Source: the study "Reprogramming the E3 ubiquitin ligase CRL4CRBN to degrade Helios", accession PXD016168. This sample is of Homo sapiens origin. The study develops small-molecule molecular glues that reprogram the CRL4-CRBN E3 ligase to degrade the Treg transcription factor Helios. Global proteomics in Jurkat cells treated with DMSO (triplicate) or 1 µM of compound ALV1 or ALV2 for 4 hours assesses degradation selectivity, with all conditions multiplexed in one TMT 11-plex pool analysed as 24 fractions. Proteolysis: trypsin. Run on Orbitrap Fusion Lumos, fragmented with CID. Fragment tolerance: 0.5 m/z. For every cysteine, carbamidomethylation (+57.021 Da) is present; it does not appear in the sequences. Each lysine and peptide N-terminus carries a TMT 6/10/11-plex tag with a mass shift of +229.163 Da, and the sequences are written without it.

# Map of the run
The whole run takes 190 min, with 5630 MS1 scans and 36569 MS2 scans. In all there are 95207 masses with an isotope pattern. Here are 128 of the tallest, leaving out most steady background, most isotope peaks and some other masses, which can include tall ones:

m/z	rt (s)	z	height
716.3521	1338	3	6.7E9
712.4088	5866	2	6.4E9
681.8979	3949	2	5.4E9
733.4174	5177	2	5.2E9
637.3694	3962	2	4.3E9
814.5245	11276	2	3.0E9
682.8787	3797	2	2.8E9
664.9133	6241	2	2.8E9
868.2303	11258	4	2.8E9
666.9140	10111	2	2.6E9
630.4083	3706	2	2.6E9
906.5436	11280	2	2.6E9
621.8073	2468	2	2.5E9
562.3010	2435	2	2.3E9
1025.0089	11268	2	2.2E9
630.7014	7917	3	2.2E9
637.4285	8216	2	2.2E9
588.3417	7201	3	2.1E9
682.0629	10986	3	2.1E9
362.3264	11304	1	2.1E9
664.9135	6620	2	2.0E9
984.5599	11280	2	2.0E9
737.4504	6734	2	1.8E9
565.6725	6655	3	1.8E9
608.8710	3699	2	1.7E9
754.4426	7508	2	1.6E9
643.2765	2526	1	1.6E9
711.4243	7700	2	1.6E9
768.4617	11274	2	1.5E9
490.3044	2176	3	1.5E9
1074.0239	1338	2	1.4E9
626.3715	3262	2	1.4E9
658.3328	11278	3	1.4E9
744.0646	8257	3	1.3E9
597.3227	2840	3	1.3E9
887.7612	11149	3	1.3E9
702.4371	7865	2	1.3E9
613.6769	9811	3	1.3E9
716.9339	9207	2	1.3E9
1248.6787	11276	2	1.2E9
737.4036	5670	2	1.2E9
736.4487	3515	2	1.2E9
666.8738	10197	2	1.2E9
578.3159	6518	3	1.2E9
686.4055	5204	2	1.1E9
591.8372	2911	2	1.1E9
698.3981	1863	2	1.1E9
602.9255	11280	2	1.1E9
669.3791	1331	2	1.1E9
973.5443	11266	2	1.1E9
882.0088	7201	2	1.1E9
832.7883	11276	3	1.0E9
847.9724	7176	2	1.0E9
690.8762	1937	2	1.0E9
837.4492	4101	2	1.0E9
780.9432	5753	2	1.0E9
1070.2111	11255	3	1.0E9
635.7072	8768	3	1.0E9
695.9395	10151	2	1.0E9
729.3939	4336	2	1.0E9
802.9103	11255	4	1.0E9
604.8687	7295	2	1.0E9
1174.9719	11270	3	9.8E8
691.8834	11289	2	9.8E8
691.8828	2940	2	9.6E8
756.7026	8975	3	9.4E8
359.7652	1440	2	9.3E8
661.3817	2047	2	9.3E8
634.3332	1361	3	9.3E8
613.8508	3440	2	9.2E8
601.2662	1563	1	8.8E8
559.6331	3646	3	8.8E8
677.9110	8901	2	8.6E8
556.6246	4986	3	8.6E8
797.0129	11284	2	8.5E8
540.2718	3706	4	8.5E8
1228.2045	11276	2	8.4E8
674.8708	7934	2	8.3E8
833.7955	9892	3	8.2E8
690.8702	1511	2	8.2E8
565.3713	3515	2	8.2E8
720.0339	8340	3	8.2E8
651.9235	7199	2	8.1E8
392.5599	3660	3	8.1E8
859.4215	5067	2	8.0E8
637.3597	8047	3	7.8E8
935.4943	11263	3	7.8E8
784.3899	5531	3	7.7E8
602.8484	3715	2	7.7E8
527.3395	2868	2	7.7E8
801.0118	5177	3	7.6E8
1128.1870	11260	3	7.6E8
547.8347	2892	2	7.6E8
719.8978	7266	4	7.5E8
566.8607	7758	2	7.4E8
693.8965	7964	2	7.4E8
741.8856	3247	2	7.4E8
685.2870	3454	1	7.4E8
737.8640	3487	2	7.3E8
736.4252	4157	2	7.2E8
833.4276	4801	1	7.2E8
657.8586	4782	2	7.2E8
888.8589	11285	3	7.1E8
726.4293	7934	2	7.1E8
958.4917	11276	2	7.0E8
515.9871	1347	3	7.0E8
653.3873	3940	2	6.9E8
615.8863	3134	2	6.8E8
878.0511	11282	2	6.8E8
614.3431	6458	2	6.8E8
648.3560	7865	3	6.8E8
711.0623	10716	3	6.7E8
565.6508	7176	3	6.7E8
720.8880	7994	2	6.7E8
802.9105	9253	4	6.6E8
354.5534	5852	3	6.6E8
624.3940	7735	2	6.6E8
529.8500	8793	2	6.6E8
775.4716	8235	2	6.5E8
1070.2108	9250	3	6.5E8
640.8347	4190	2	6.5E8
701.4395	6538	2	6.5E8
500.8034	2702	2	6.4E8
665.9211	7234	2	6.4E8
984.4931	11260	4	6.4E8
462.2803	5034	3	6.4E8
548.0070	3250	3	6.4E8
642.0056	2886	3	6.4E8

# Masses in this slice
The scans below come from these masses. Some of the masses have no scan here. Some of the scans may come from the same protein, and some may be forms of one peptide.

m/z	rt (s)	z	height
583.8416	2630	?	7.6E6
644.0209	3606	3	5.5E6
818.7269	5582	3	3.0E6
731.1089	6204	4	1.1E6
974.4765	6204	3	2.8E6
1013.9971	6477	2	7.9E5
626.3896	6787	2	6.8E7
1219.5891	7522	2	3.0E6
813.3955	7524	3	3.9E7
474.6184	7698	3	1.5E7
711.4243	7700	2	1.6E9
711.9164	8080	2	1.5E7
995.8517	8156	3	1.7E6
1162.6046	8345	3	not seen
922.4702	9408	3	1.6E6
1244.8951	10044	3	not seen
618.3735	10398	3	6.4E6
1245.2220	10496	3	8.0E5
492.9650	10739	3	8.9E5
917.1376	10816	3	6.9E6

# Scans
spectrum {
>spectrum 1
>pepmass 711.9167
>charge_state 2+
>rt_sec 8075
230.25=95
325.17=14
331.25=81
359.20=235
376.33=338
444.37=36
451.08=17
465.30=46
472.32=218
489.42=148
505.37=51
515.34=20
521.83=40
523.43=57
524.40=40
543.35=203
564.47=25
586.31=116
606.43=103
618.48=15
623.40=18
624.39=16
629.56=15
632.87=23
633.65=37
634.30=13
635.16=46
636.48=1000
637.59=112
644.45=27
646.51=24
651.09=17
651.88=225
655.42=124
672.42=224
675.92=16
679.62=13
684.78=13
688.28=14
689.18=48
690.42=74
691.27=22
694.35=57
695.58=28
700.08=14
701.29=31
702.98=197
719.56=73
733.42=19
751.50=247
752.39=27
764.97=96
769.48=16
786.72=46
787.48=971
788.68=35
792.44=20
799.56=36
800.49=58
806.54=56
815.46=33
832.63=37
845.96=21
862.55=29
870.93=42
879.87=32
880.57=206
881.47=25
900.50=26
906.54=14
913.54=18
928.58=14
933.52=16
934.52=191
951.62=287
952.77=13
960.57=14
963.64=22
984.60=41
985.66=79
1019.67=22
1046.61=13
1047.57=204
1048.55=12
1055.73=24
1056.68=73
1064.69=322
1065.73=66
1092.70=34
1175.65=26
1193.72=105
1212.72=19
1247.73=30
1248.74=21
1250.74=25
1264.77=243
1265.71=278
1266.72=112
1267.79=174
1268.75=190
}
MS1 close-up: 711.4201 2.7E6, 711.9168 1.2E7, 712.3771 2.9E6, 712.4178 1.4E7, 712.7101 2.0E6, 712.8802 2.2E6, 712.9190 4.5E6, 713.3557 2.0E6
Peptide: Q[Deamidated]LAEDFLK
Est. probability: 0.99
Source protein: Probable ATP-dependent RNA helicase DDX5 (DDX5, P17844)
Fragment assignments: 331.25 a1, 359.20 b1, 376.33 y1, 444.37 a2, 472.32 b2, 489.42 y2, 543.35 b3, 636.48 y3, 637.59 y3 M+1, 644.45 a4, 655.42 b4-NH3, 672.42 b4, 702.98 p-H2O²⁺, 751.50 y4, 752.39 y4 M+1, 787.48 b5, 862.55 y5-H2O, 880.57 y5, 881.47 y5 M+1, 934.52 b6, 951.62 y6, 952.77 y6 M+1, 1047.57 b7, 1048.55 b7 M+1, 1064.69 y7, 1065.73 y7 M+1

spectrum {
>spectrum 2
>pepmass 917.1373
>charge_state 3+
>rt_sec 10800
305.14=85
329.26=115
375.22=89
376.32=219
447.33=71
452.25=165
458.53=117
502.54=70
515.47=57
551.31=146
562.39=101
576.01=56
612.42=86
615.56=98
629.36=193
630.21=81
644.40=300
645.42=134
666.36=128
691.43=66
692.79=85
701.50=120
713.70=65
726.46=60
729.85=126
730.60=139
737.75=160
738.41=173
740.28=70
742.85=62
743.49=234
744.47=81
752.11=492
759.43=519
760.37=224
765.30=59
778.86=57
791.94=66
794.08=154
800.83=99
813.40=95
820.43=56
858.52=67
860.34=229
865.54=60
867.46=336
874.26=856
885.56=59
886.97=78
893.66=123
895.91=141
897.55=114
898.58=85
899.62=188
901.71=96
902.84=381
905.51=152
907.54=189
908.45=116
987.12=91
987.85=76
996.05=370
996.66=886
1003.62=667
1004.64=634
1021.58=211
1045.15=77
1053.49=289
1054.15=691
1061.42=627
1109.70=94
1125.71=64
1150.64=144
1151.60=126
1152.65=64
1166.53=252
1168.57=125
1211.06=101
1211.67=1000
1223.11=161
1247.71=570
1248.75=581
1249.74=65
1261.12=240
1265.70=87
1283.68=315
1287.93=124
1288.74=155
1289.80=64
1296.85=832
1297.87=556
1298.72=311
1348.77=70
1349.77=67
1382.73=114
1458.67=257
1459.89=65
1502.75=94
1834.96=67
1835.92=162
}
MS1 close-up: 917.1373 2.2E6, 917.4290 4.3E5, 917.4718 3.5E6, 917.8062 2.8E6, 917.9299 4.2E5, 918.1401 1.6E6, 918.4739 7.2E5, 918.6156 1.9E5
Peptide: VWEDRPSSAGSTPFPYNPLIMR
Est. probability: 0.99
Source protein: Nuclear receptor corepressor 2 (NCOR2, Q9Y618)
Fragment assignments: 329.26 b1, 458.53 b5²⁺, 502.54 y8²⁺, 576.01 y9²⁺, 612.42 y5-NH3, 629.36 y5 or b9²⁺, 644.40 b3, 645.42 b3 M+1, 701.50 b11²⁺, 726.46 y6-NH3, 742.85 b12-H2O²⁺, 743.49 y6, 744.47 y6 M+1, 752.11 b12²⁺, 759.43 b4, 760.37 b4 M+1, 800.83 b13²⁺, 874.26 b14²⁺, 897.55 b5-H2O, 898.58 b5-H2O M+1, 987.12 y18-H2O²⁺, 996.05 y18²⁺, 1003.62 y8, 1053.49 y19²⁺, 1061.42 b17²⁺, 1109.70 b18²⁺, 1150.64 y9, 1151.60 y9 M+1, 1166.53 b19²⁺, 1168.57 b8-H2O, 1211.06 y21²⁺, 1223.11 b20²⁺, 1247.71 y10, 1348.77 y11, 1349.77 y11 M+1, 1502.75 b12, 1834.96 y17

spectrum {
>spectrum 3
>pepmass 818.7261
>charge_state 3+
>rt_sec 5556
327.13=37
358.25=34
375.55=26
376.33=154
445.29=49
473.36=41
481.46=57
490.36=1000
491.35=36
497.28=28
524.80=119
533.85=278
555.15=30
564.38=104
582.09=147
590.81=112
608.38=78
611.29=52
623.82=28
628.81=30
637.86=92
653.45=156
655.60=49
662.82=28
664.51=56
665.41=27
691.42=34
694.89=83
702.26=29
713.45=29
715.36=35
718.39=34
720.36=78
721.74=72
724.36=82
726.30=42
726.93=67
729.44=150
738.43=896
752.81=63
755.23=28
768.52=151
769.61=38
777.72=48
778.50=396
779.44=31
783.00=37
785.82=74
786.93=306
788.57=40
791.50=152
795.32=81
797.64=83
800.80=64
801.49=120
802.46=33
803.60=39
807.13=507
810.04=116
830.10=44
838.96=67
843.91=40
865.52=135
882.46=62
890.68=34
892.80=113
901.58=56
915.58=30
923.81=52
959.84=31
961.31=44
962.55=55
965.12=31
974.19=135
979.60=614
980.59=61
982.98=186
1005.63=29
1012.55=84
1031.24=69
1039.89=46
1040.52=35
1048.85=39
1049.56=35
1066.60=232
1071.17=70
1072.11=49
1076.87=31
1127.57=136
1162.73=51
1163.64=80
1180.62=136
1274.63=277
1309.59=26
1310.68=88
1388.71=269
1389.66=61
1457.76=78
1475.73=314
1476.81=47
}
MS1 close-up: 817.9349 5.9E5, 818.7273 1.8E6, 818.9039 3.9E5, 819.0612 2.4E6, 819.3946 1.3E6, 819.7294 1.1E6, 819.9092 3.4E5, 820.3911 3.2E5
Peptide: QSYGLSM[Oxidation]DFNSPNDYNK
Est. probability: 0.99
Source protein: AT-rich interactive domain-containing protein 2 (ARID2, Q68CP9)
Fragment assignments: 358.25 b1, 376.33 y1, 445.29 b2, 473.36 y2-NH3, 490.36 y2, 491.35 y2 M+1, 533.85 y7²⁺, 564.38 b8²⁺, 582.09 y8-H2O²⁺, 590.81 y8²⁺, 608.38 b3, 637.86 b9²⁺, 653.45 y3, 664.51 y9²⁺, 694.89 b10²⁺, 729.44 b11-H2O²⁺, 738.43 b11²⁺, 768.52 y4, 769.61 y4 M+1, 778.50 b5, 779.44 b5 M+1, 786.93 b12²⁺, 795.32 y11²⁺, 838.96 y12²⁺, 843.91 b13²⁺, 865.52 b6, 882.46 y5, 901.58 b14²⁺, 962.55 y6-NH3, 974.19 b15-H2O²⁺, 979.60 y6, 980.59 y6 M+1, 982.98 b15²⁺, 1005.63 y15²⁺, 1012.55 b7, 1066.60 y7, 1127.57 b8, 1163.64 y8-NH3, 1180.62 y8, 1274.63 b9, 1310.68 y9-NH3, 1388.71 b10, 1389.66 b10 M+1, 1457.76 b11-H2O, 1475.73 b11, 1476.81 b11 M+1

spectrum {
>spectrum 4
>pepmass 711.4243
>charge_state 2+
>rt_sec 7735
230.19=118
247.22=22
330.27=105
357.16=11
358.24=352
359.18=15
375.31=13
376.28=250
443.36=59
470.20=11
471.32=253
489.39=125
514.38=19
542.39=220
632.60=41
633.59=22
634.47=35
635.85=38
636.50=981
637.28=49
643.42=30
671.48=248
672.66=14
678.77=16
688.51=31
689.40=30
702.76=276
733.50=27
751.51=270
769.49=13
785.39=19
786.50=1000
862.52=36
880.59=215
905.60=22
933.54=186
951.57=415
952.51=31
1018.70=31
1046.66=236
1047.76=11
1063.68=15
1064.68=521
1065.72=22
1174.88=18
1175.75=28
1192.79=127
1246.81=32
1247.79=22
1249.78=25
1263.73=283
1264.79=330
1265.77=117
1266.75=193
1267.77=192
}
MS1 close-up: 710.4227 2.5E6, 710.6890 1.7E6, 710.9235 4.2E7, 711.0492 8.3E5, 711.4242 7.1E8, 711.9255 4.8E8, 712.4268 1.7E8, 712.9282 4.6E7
Against scan 1, this peptide measures about 0.98 Da lighter. The peaks in common include scan 1's y1, y2, y3, y4, y5, y6 and y7.
Peptide: QLAEDFLK
Est. probability: 0.99
Source protein: Probable ATP-dependent RNA helicase DDX5 (DDX5, P17844)
Fragment assignments: 330.27 a1, 358.24 b1, 359.18 b1 M+1, 376.28 y1, 443.36 a2, 471.32 b2, 489.39 y2, 514.38 a3, 542.39 b3, 636.50 y3, 643.42 a4, 671.48 b4, 672.66 b4 M+1, 702.76 p-H2O²⁺, 733.50 y4-H2O, 751.51 y4, 769.49 b5-NH3, 786.50 b5, 862.52 y5-H2O, 880.59 y5, 905.60 a6, 933.54 b6, 951.57 y6, 952.51 y6 M+1, 1018.70 a7, 1046.66 b7, 1047.76 b7 M+1, 1064.68 y7, 1065.72 y7 M+1

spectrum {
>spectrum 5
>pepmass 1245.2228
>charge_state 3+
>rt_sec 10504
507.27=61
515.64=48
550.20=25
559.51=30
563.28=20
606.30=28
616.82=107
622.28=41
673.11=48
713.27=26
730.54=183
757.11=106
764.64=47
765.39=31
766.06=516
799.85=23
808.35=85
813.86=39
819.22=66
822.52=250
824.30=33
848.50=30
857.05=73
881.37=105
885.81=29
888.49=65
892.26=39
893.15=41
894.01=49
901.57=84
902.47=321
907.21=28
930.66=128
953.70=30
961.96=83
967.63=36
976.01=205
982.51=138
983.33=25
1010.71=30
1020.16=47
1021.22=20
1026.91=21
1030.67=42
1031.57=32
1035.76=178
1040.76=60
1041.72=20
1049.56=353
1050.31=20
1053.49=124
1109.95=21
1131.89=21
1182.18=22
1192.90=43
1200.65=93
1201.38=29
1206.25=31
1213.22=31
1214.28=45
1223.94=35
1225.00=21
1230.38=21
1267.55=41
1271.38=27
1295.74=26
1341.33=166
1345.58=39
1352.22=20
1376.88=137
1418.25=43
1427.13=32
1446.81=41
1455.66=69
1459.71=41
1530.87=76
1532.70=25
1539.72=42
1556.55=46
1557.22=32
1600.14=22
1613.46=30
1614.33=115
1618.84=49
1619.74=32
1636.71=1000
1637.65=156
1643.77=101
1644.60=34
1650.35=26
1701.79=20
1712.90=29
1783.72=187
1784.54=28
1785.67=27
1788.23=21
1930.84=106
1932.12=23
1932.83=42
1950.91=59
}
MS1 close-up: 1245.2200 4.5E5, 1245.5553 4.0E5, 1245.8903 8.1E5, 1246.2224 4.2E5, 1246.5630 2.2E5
Peptide: QTFTGHESDINAICFFPNGN[Ammonia-loss]AFATGSDDATCR
Est. probability: 0.40
Not ruled out: QTFTGHESDINAICFFPN[Ammonia-loss]GNAFATGSDDATCR - 0.30
Source protein: Guanine nucleotide-binding protein G(I)/G(S)/G(T) subunit beta-1 (GNB1, P62873), if the peptide is right
Fragment assignments, assuming the first: 507.27 y4, 606.30 b3, 616.82 b9²⁺, 622.28 y5, 730.54 b11²⁺, 757.11 b12-H2O²⁺, 764.64 b5, 766.06 b12²⁺, 822.52 b13²⁺, 824.30 y7, 881.37 y8, 901.57 b6, 902.47 b14²⁺, 976.01 b15²⁺, 982.51 y9, 983.33 y9 M+1, 1030.67 b7, 1031.57 b7 M+1, 1049.56 b16²⁺, 1053.49 y10, 1200.65 y11, 1341.33 b22²⁺, 1345.58 b10, 1376.88 b23²⁺, 1459.71 b11, 1530.87 b12, 1539.72 y15, 1614.33 b28²⁺, 1636.71 y16, 1637.65 y16 M+1, 1643.77 b13, 1644.60 b13 M+1, 1783.72 y17, 1784.54 y17 M+1, 1930.84 y18, 1950.91 b15

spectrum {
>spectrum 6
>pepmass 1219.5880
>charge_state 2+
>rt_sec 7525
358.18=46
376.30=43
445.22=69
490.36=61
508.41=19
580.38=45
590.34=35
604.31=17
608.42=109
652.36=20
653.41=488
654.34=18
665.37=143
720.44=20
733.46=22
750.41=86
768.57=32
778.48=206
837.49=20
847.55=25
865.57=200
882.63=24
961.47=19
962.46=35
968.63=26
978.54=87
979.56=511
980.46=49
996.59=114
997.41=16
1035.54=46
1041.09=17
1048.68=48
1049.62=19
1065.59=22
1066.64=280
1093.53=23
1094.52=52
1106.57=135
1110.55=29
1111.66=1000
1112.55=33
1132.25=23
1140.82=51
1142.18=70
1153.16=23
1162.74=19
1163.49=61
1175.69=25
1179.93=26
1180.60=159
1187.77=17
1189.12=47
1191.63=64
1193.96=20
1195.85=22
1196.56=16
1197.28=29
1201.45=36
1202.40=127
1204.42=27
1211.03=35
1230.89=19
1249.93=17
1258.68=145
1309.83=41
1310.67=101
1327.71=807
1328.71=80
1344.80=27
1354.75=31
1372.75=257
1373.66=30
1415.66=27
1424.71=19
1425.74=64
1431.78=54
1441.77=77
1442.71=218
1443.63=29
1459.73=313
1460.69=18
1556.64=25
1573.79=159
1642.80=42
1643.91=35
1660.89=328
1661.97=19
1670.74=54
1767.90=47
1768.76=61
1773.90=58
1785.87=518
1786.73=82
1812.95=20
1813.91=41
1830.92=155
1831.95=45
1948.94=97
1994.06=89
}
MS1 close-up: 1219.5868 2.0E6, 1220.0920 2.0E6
Relative to scan 3, the neutral mass is about 16.00 Da lighter. The peaks in common include that scan's y1, y2, y3, y4, y5, y6, y7 and y8. Shifted by that mass: that scan's b7 to 996.59, b8 to 1111.66, b9 to 1258.68, b10 to 1372.75, b11 to 1459.73.
Peptide: QSYGLSMDFNSPNDYNK
Est. probability: 0.99
Source protein: AT-rich interactive domain-containing protein 2 (ARID2, Q68CP9)
Fragment assignments: 376.30 y1, 445.22 b2, 490.36 y2, 580.38 a3, 590.34 b3-H2O, 608.42 b3, 653.41 y3, 654.34 y3 M+1, 665.37 b4, 750.41 a5 or y4-H2O, 768.57 y4, 778.48 b5, 837.49 a6, 847.55 b6-H2O, 865.57 b6, 882.63 y5, 962.46 y6-NH3, 968.63 a7, 978.54 b7-H2O, 979.56 y6, 980.46 y6 M+1, 996.59 b7, 997.41 b7 M+1, 1048.68 y7-H2O, 1066.64 y7, 1093.53 b8-H2O, 1094.52 b8-NH3, 1111.66 b8, 1112.55 b8 M+1, 1180.60 y8, 1258.68 b9, 1309.83 y9-H2O, 1310.67 y9-NH3, 1327.71 y9, 1328.71 y9 M+1, 1344.80 a10, 1354.75 b10-H2O, 1372.75 b10, 1373.66 b10 M+1, 1424.71 y10-H2O, 1425.74 y10-NH3, 1431.78 a11, 1441.77 b11-H2O, 1442.71 y10, 1443.63 y10 M+1, 1459.73 b11, 1460.69 b11 M+1, 1573.79 y11, 1660.89 y12, 1661.97 y12 M+1, 1670.74 b13, 1767.90 b14-H2O, 1768.76 b14-NH3, 1773.90 y13, 1785.87 b14, 1786.73 b14 M+1, 1812.95 y14-H2O, 1813.91 y14-NH3, 1830.92 y14, 1831.95 y14 M+1, 1948.94 b15, 1994.06 y15

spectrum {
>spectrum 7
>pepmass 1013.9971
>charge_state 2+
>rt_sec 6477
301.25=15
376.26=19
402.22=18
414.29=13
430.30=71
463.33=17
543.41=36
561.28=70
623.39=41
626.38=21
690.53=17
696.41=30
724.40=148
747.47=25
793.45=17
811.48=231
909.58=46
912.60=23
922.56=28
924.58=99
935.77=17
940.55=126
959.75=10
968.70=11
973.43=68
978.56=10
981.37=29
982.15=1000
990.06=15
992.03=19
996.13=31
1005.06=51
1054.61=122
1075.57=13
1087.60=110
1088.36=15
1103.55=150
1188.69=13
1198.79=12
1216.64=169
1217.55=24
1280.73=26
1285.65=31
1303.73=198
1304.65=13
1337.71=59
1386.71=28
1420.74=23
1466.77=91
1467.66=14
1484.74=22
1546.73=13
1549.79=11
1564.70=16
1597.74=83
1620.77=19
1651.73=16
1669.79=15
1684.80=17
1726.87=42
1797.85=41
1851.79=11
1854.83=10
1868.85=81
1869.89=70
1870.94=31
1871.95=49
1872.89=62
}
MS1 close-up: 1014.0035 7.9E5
Peptide: AEMYSEYLSTCSK
Est. probability: 0.99
Source protein: AT-rich interactive domain-containing protein 2 (ARID2, Q68CP9)
Fragment assignments: 301.25 b1, 430.30 b2, 463.33 y2, 543.41 b3-H2O, 561.28 b3, 623.39 y3, 696.41 a4, 724.40 y4 or b4, 811.48 y5 or b5, 922.56 b6-H2O, 924.58 y6, 940.55 b6, 1005.06 p-H2O²⁺, 1087.60 y7, 1103.55 b7, 1216.64 y8 or b8, 1303.73 y9, 1304.65 y9 M+1, 1386.71 b10-H2O, 1466.77 y10, 1467.66 y10 M+1, 1546.73 b11-H2O, 1564.70 b11, 1597.74 y11, 1651.73 b12, 1726.87 y12

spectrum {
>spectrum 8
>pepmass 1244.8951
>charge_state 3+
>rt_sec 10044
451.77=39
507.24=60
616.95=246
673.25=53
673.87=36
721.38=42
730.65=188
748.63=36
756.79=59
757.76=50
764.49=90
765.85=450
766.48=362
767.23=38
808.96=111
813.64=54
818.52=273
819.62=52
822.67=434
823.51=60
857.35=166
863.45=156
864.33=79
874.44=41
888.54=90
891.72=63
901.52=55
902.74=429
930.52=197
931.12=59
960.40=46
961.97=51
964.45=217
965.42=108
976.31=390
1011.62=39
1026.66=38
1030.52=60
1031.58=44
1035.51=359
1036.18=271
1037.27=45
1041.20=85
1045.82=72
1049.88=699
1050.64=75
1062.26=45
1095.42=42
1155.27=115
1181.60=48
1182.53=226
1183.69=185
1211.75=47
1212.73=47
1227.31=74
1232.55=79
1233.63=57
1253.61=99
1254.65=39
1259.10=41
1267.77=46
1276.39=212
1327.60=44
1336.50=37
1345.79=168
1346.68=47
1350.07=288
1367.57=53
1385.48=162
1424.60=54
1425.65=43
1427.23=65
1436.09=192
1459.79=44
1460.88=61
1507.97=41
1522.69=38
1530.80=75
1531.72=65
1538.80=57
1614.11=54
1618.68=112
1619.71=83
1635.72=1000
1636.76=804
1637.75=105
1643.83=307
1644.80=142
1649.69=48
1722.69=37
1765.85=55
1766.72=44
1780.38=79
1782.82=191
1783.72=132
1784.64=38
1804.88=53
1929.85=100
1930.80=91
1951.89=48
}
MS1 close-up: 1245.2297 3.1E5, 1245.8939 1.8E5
Peptide: QTFTGHESDINAICFFPNGNAFATGSDD[Dehydrated]ATCR
Est. probability: 0.35
Not ruled out: QTFTGHESDINAICFFPNGNAFATGSD[Dehydrated]DATCR - 0.30; QTFTGHESDINAICFFPNGNAFATGS[Dehydrated]DDATCR - 0.20
Source protein: Guanine nucleotide-binding protein G(I)/G(S)/G(T) subunit beta-1 (GNB1, P62873)
Fragment assignments, assuming the first: 507.24 y4, 616.95 b9²⁺, 730.65 b11²⁺, 764.49 b5, 765.85 b12²⁺, 818.52 y16²⁺, 822.67 b13²⁺, 863.45 y8, 864.33 y8 M+1, 901.52 b6, 902.74 b14²⁺, 964.45 y9, 976.31 b15²⁺, 1030.52 b7, 1031.58 b7 M+1, 1035.51 y10, 1049.88 b16²⁺, 1155.27 b18²⁺, 1182.53 y11, 1232.55 b9, 1233.63 b9 M+1, 1253.61 y12, 1254.65 y12 M+1, 1276.39 b21²⁺, 1345.79 b10, 1346.68 b10 M+1, 1350.07 b22²⁺, 1367.57 y13, 1385.48 b23²⁺, 1424.60 y14, 1425.65 y14 M+1, 1436.09 b24²⁺, 1459.79 b11, 1507.97 b26²⁺, 1530.80 b12, 1531.72 b12 M+1, 1538.80 y15, 1618.68 y16-NH3, 1619.71 y16-NH3 M+1, 1635.72 y16, 1636.76 y16 M+1, 1643.83 b13, 1644.80 b13 M+1, 1782.82 y17, 1783.72 y17 M+1, 1929.85 y18, 1930.80 y18 M+1

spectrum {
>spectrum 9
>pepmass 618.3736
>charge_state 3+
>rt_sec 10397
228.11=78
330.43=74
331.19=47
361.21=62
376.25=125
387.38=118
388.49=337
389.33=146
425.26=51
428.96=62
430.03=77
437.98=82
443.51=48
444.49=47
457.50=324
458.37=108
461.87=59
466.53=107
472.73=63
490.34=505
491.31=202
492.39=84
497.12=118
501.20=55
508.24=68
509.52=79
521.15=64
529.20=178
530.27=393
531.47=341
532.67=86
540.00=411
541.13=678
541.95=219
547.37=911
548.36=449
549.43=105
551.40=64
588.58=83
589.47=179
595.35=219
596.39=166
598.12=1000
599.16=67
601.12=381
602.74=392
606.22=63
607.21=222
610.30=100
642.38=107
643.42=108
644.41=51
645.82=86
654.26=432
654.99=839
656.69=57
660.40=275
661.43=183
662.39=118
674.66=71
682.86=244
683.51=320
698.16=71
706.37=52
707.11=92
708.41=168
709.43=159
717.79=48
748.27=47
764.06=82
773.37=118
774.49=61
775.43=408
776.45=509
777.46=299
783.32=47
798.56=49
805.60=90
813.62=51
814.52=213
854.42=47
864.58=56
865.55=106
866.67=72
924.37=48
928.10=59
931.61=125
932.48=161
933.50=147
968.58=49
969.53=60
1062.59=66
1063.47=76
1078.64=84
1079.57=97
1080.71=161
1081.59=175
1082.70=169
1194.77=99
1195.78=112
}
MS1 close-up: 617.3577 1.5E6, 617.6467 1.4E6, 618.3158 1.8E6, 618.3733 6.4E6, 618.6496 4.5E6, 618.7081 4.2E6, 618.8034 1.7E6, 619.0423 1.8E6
Peptide: NFGLIASFLERK
Est. probability: 0.90
Source protein: Nuclear receptor corepressor 2 (NCOR2, Q9Y618)
Fragment assignments: 376.25 y1, 530.27 b3-H2O, 540.00 y7²⁺ or b8²⁺, 643.42 b4-H2O or y3-H2O, 932.48 b7, 1079.57 b8 or y7

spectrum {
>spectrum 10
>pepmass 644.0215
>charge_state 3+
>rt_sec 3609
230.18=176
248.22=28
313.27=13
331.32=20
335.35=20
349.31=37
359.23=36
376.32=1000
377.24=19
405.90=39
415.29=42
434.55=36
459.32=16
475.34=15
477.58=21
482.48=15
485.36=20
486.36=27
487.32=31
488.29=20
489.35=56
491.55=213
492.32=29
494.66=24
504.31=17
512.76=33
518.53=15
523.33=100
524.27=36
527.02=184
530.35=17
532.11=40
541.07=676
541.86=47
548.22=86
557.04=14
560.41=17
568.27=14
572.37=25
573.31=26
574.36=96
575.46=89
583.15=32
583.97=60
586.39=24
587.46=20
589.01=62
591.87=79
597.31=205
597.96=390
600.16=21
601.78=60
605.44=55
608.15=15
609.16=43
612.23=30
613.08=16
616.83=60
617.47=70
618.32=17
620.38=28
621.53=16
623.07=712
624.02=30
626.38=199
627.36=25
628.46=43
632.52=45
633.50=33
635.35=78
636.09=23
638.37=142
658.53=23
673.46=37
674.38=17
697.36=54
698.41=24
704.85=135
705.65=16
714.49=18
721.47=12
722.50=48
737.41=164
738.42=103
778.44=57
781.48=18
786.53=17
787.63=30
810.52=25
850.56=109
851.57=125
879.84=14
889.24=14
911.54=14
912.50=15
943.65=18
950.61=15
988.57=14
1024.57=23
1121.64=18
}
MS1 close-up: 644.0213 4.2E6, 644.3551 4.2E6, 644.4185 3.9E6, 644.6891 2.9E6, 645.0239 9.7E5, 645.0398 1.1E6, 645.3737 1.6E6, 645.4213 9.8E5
Peptide: ENSHLGNVLVDM[Oxidation]K
Est. probability: 0.99
Source protein: Multivesicular body subunit 12B (MVB12B, Q9H7P6)
Fragment assignments: 331.32 a1, 376.32 y1, 377.24 y1 M+1, 491.55 b7²⁺, 523.33 y2, 524.27 y2 M+1, 541.07 b8²⁺, 597.31 b9²⁺, 617.47 y9²⁺, 620.38 y3-H2O, 638.37 y3, 697.36 b4, 698.41 b4 M+1, 704.85 b11²⁺, 737.41 y4, 738.42 y4 M+1, 810.52 b5, 850.56 y5

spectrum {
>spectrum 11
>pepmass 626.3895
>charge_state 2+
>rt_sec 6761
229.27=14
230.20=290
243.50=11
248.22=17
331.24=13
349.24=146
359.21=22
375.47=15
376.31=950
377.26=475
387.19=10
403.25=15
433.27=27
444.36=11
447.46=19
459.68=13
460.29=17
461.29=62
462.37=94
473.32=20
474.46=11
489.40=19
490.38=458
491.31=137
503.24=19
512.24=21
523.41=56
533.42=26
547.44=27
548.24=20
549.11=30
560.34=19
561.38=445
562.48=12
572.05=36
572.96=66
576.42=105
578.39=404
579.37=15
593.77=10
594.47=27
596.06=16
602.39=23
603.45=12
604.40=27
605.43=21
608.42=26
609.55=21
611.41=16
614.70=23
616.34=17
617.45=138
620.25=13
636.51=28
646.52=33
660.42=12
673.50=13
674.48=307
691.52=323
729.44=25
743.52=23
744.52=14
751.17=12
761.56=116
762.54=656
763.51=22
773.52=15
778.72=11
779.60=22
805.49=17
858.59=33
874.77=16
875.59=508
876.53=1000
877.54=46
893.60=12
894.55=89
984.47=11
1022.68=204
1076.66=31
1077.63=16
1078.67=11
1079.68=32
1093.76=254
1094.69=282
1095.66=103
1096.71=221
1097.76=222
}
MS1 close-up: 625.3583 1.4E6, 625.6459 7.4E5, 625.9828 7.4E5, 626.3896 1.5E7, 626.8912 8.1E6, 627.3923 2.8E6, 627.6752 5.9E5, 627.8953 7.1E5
Peptide: FIALSDK
Est. probability: 0.99
Source protein: NAD-dependent protein deacetylase sirtuin-1 (SIRT1, Q96EB6)
Fragment assignments: 349.24 a1, 359.21 y1-NH3, 376.31 y1, 462.37 a2, 490.38 b2, 491.31 y2, 533.42 a3, 561.38 b3, 562.48 b3 M+1, 578.39 y3, 579.37 y3 M+1, 617.45 p-H2O²⁺, 646.52 a4, 674.48 b4, 691.52 y4, 743.52 b5-H2O, 761.56 b5, 762.54 y5, 763.51 y5 M+1, 875.59 y6, 876.53 b6, 877.54 b6 M+1

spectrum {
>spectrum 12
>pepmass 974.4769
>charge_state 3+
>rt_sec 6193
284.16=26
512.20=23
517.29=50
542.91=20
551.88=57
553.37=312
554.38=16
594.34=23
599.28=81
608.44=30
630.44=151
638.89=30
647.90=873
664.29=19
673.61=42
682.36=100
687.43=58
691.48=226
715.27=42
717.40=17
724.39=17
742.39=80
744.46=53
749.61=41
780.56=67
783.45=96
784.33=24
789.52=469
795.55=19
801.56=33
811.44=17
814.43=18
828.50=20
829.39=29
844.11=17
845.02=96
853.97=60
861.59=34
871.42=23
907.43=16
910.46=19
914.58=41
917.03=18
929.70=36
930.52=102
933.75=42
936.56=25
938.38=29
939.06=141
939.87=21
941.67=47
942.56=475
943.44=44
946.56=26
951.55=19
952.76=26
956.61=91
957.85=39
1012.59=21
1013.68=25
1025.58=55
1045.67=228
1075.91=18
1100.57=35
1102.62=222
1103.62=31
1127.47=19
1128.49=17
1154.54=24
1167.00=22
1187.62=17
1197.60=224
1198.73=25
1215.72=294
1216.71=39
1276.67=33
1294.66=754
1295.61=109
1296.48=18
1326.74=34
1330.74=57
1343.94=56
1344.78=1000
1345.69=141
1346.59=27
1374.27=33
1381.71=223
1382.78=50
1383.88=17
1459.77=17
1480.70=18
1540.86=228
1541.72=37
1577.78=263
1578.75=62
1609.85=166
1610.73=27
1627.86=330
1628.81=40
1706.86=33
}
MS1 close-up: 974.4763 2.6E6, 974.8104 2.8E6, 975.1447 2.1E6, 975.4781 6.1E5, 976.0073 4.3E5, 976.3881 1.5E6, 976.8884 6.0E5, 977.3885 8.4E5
Peptide: TSVLGGGEDGIEPVSPPEGMTEPGHSR
Est. probability: 0.99
Source protein: Nuclear receptor corepressor 2 (NCOR2, Q9Y618)
Fragment assignments: 517.29 b3, 553.37 y5, 554.38 y5 M+1, 599.28 y11²⁺, 630.44 b4, 647.90 y12²⁺, 682.36 y6, 687.43 b5, 691.48 y13²⁺, 744.46 b6, 783.45 y7, 784.33 y7 M+1, 789.52 y15²⁺, 801.56 b7, 845.02 y16-H2O²⁺, 914.58 y8, 939.06 y18²⁺, 1045.67 b9, 1100.57 y10, 1102.62 b10, 1103.62 b10 M+1, 1197.60 y11, 1198.73 y11 M+1, 1215.72 b11, 1216.71 b11 M+1, 1276.67 y12-H2O, 1294.66 y12, 1295.61 y12 M+1, 1326.74 b12-H2O, 1330.74 b25²⁺, 1344.78 b12, 1345.69 b12 M+1, 1374.27 b26²⁺, 1381.71 y13, 1382.78 y13 M+1, 1540.86 b14, 1541.72 b14 M+1, 1577.78 y15, 1578.75 y15 M+1, 1609.85 b15-H2O, 1610.73 b15-H2O M+1, 1627.86 b15, 1628.81 b15 M+1, 1706.86 y16

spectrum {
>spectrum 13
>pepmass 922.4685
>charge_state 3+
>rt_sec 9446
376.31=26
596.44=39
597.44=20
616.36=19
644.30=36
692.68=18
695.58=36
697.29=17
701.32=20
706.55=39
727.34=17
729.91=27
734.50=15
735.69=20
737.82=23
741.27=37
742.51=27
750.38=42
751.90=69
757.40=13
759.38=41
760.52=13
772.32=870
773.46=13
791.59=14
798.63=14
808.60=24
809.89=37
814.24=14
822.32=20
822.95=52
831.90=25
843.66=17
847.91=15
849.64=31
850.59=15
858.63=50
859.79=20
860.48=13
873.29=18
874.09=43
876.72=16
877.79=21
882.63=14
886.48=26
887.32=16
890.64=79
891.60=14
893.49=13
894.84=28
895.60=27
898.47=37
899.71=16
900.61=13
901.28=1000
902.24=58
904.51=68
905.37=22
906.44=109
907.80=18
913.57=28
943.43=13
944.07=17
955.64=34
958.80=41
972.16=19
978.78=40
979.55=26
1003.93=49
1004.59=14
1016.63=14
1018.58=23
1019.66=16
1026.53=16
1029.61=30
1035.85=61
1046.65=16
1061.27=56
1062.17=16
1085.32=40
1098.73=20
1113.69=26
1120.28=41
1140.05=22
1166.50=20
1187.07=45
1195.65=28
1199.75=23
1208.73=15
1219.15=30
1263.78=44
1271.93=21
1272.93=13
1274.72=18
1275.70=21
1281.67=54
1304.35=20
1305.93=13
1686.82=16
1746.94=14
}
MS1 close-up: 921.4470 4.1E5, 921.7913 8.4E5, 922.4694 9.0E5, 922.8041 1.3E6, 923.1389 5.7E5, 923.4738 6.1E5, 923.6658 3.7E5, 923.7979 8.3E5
Compared with scan 2, the neutral mass is about 15.99 Da heavier. The peaks in common include that scan's b3, b11²⁺, b12²⁺ and b14²⁺. Shifted by that mass, divided by the ion's charge: that scan's y10 to 1263.78, y21²⁺ to 1219.15.
Peptide: VWEDRPSSAGSTPFPYNPLIM[Oxidation]R
Est. probability: 0.90
Source protein: Nuclear receptor corepressor 2 (NCOR2, Q9Y618)
Fragment assignments: 644.30 b3, 701.32 b11²⁺, 751.90 b12²⁺, 874.09 b14²⁺, 898.47 b5-NH3, 904.51 y7-H2O, 905.37 y7-H2O M+1, 1219.15 y21²⁺, 1263.78 y10

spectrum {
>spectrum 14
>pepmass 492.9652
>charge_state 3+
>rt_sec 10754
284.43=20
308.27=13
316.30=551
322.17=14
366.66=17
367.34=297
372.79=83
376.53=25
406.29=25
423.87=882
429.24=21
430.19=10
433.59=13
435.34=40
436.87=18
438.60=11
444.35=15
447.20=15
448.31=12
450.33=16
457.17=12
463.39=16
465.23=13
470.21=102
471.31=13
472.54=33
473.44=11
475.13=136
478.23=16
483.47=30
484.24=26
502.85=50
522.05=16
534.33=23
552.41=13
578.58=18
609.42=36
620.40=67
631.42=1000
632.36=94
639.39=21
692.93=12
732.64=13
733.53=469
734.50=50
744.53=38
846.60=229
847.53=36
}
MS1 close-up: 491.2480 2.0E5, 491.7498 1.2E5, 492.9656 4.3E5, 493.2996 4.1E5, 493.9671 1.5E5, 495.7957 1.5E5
Peptide: TAAFLLPVIM[Oxidation]R
Est. probability: 0.99
Source protein: Probable ATP-dependent RNA helicase DDX59 (DDX59, Q5T1V6)
Fragment assignments: 316.30 y5²⁺, 367.34 b5²⁺, 372.79 y6²⁺, 423.87 b6²⁺, 429.24 y7²⁺, 435.34 y3, 472.54 b7²⁺, 502.85 y8²⁺, 534.33 y4, 620.40 b4, 631.42 y5, 632.36 y5 M+1, 733.53 b5, 734.50 b5 M+1, 744.53 y6, 846.60 b6, 847.53 b6 M+1

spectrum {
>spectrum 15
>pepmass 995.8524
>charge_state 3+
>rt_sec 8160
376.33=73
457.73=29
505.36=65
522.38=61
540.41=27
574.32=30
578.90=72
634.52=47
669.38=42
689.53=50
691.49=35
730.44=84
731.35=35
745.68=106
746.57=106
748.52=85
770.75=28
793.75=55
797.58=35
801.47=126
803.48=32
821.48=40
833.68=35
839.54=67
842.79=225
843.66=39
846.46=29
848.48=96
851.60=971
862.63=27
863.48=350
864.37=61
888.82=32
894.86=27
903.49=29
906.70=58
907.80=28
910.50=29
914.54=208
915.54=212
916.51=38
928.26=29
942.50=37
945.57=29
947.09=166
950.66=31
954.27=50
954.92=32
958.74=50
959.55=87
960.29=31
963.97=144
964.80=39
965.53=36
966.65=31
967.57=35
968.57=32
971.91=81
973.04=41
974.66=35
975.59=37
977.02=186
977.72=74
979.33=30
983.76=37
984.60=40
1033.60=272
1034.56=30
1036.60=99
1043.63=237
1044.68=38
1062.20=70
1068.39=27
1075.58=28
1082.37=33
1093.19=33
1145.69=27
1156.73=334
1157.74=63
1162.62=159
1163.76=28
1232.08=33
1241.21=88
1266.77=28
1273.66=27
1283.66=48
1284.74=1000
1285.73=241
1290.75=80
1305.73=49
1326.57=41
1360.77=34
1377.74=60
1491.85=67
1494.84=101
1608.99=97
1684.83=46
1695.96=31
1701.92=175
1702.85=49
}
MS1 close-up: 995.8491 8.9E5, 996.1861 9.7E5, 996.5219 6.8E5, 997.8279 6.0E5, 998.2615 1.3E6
Peptide: TQDGVALEIQPLNSQEGIDNEEK
Est. probability: 0.99
Source protein: Plasma membrane calcium-transporting ATPase 4 (ATP2B4, P23634)
Fragment assignments: 376.33 y1, 505.36 y2, 574.32 b3, 634.52 y3, 691.49 b11²⁺, 730.44 b5, 731.35 b5 M+1, 748.52 y4, 801.47 b6, 846.46 y5-NH3, 848.48 b14²⁺, 851.60 y13²⁺, 863.48 y5, 864.37 y5 M+1, 914.54 b7, 915.54 y14²⁺, 959.55 y6-NH3, 971.91 y15²⁺, 977.02 b16²⁺, 1033.60 y7, 1034.56 y7 M+1, 1036.60 y16²⁺, 1043.63 b8, 1044.68 b8 M+1, 1062.20 b18²⁺, 1093.19 y17²⁺, 1156.73 b9, 1157.74 b9 M+1, 1162.62 y8, 1163.76 y8 M+1, 1241.21 b21²⁺, 1266.77 b10-H2O, 1273.66 y9-NH3, 1284.74 b10, 1285.73 b10 M+1, 1290.75 y9, 1305.73 b22²⁺, 1377.74 y10, 1491.85 y11, 1494.84 b12, 1608.99 b13, 1695.96 b14, 1701.92 y13, 1702.85 y13 M+1

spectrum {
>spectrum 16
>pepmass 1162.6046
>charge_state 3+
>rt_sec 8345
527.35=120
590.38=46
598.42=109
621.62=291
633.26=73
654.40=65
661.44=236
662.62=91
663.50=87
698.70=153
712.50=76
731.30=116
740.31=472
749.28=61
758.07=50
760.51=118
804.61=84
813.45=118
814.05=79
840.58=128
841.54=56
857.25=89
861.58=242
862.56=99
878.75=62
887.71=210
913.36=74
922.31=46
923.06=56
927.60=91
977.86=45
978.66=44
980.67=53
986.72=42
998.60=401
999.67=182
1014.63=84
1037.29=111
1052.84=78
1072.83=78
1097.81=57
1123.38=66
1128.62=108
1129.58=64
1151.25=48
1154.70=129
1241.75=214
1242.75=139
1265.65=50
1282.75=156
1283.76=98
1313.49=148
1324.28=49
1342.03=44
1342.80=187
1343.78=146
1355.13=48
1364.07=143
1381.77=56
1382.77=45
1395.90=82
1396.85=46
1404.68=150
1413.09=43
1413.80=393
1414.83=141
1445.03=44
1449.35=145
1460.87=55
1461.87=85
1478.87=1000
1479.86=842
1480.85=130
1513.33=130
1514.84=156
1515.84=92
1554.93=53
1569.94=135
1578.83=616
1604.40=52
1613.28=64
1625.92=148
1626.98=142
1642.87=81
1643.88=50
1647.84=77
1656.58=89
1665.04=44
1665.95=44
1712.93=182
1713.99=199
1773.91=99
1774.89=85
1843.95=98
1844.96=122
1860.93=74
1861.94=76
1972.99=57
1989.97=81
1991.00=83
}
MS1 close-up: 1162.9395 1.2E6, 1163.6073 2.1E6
Peptide: TPVANQSSNLTATQMSFPVQGVHTVAQTVSR
Est. probability: 0.99
Source protein: AT-rich interactive domain-containing protein 2 (ARID2, Q68CP9)
Fragment assignments: 527.35 b3, 590.38 y5, 598.42 b4, 661.44 y6, 662.62 y6 M+1, 712.50 b5, 740.31 y14²⁺, 760.51 y7, 804.61 y15-H2O²⁺, 813.45 y15²⁺, 840.58 b6, 841.54 b6 M+1, 857.25 y16²⁺, 861.58 y8, 862.56 y8 M+1, 887.71 b15²⁺, 927.60 b7, 980.67 y9-H2O, 998.60 y9, 999.67 y9 M+1, 1014.63 b8, 1037.29 y19²⁺, 1072.83 y20²⁺, 1097.81 y10, 1123.38 y21²⁺, 1128.62 b9, 1129.58 b9 M+1, 1154.70 y11, 1241.75 b10, 1242.75 b10 M+1, 1265.65 y12-NH3, 1282.75 y12, 1283.76 y12 M+1, 1313.49 b23²⁺, 1342.80 b11, 1343.78 b11 M+1, 1364.07 b24²⁺, 1381.77 y13, 1382.77 y13 M+1, 1395.90 b12-H2O, 1413.80 b12, 1414.83 b12 M+1, 1445.03 y27²⁺, 1460.87 y14-H2O, 1461.87 y14-NH3, 1478.87 y14, 1479.86 y14 M+1, 1514.84 b13, 1515.84 b13 M+1, 1625.92 y15, 1626.98 y15 M+1, 1642.87 b14, 1643.88 b14 M+1, 1656.58 b30²⁺, 1712.93 y16, 1713.99 y16 M+1, 1773.91 b15, 1774.89 b15 M+1, 1843.95 y17, 1844.96 y17 M+1, 1860.93 b16, 1861.94 b16 M+1

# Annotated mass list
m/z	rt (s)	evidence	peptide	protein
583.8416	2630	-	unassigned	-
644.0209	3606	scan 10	ENSHLGNVLVDM[Oxidation]K	MVB12B
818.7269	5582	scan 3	QSYGLSM[Oxidation]DFNSPNDYNK	ARID2
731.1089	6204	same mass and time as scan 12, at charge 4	TSVLGGGEDGIEPVSPPEGMTEPGHSR	NCOR2
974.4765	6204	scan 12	TSVLGGGEDGIEPVSPPEGMTEPGHSR	NCOR2
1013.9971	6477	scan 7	AEMYSEYLSTCSK	ARID2
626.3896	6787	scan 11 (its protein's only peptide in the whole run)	FIALSDK	SIRT1 (rests on one peptide)
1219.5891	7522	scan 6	QSYGLSMDFNSPNDYNK	ARID2
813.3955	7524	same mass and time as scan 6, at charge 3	QSYGLSMDFNSPNDYNK	ARID2
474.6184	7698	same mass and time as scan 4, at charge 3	QLAEDFLK	DDX5
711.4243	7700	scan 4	QLAEDFLK	DDX5
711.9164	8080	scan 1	Q[Deamidated]LAEDFLK	DDX5
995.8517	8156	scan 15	TQDGVALEIQPLNSQEGIDNEEK	ATP2B4
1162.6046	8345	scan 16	TPVANQSSNLTATQMSFPVQGVHTVAQTVSR	ARID2
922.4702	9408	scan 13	VWEDRPSSAGSTPFPYNPLIM[Oxidation]R	NCOR2
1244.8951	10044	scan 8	QTFTGHESDINAICFFPNGNAFATGSDD[Dehydrated]ATCR (site uncertain)	GNB1
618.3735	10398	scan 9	NFGLIASFLERK	NCOR2
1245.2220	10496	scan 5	QTFTGHESDINAICFFPNGN[Ammonia-loss]AFATGSDDATCR (only a guess)	GNB1, if the peptide is right
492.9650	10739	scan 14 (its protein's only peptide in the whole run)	TAAFLLPVIM[Oxidation]R	DDX59 (rests on one peptide)
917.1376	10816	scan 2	VWEDRPSSAGSTPFPYNPLIMR	NCOR2

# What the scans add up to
- Scans 2, 9, 12 and 13: 3 peptides of Nuclear receptor corepressor 2 (NCOR2, Q9Y618). These scans cover residues 450-461, 2209-2235 and 2446-2467 of its 2514 residues.
- Scans 3, 6, 7 and 16: 3 peptides of AT-rich interactive domain-containing protein 2 (ARID2, Q68CP9). These scans cover residues 144-160, 543-555 and 653-683 of its 1835 residues.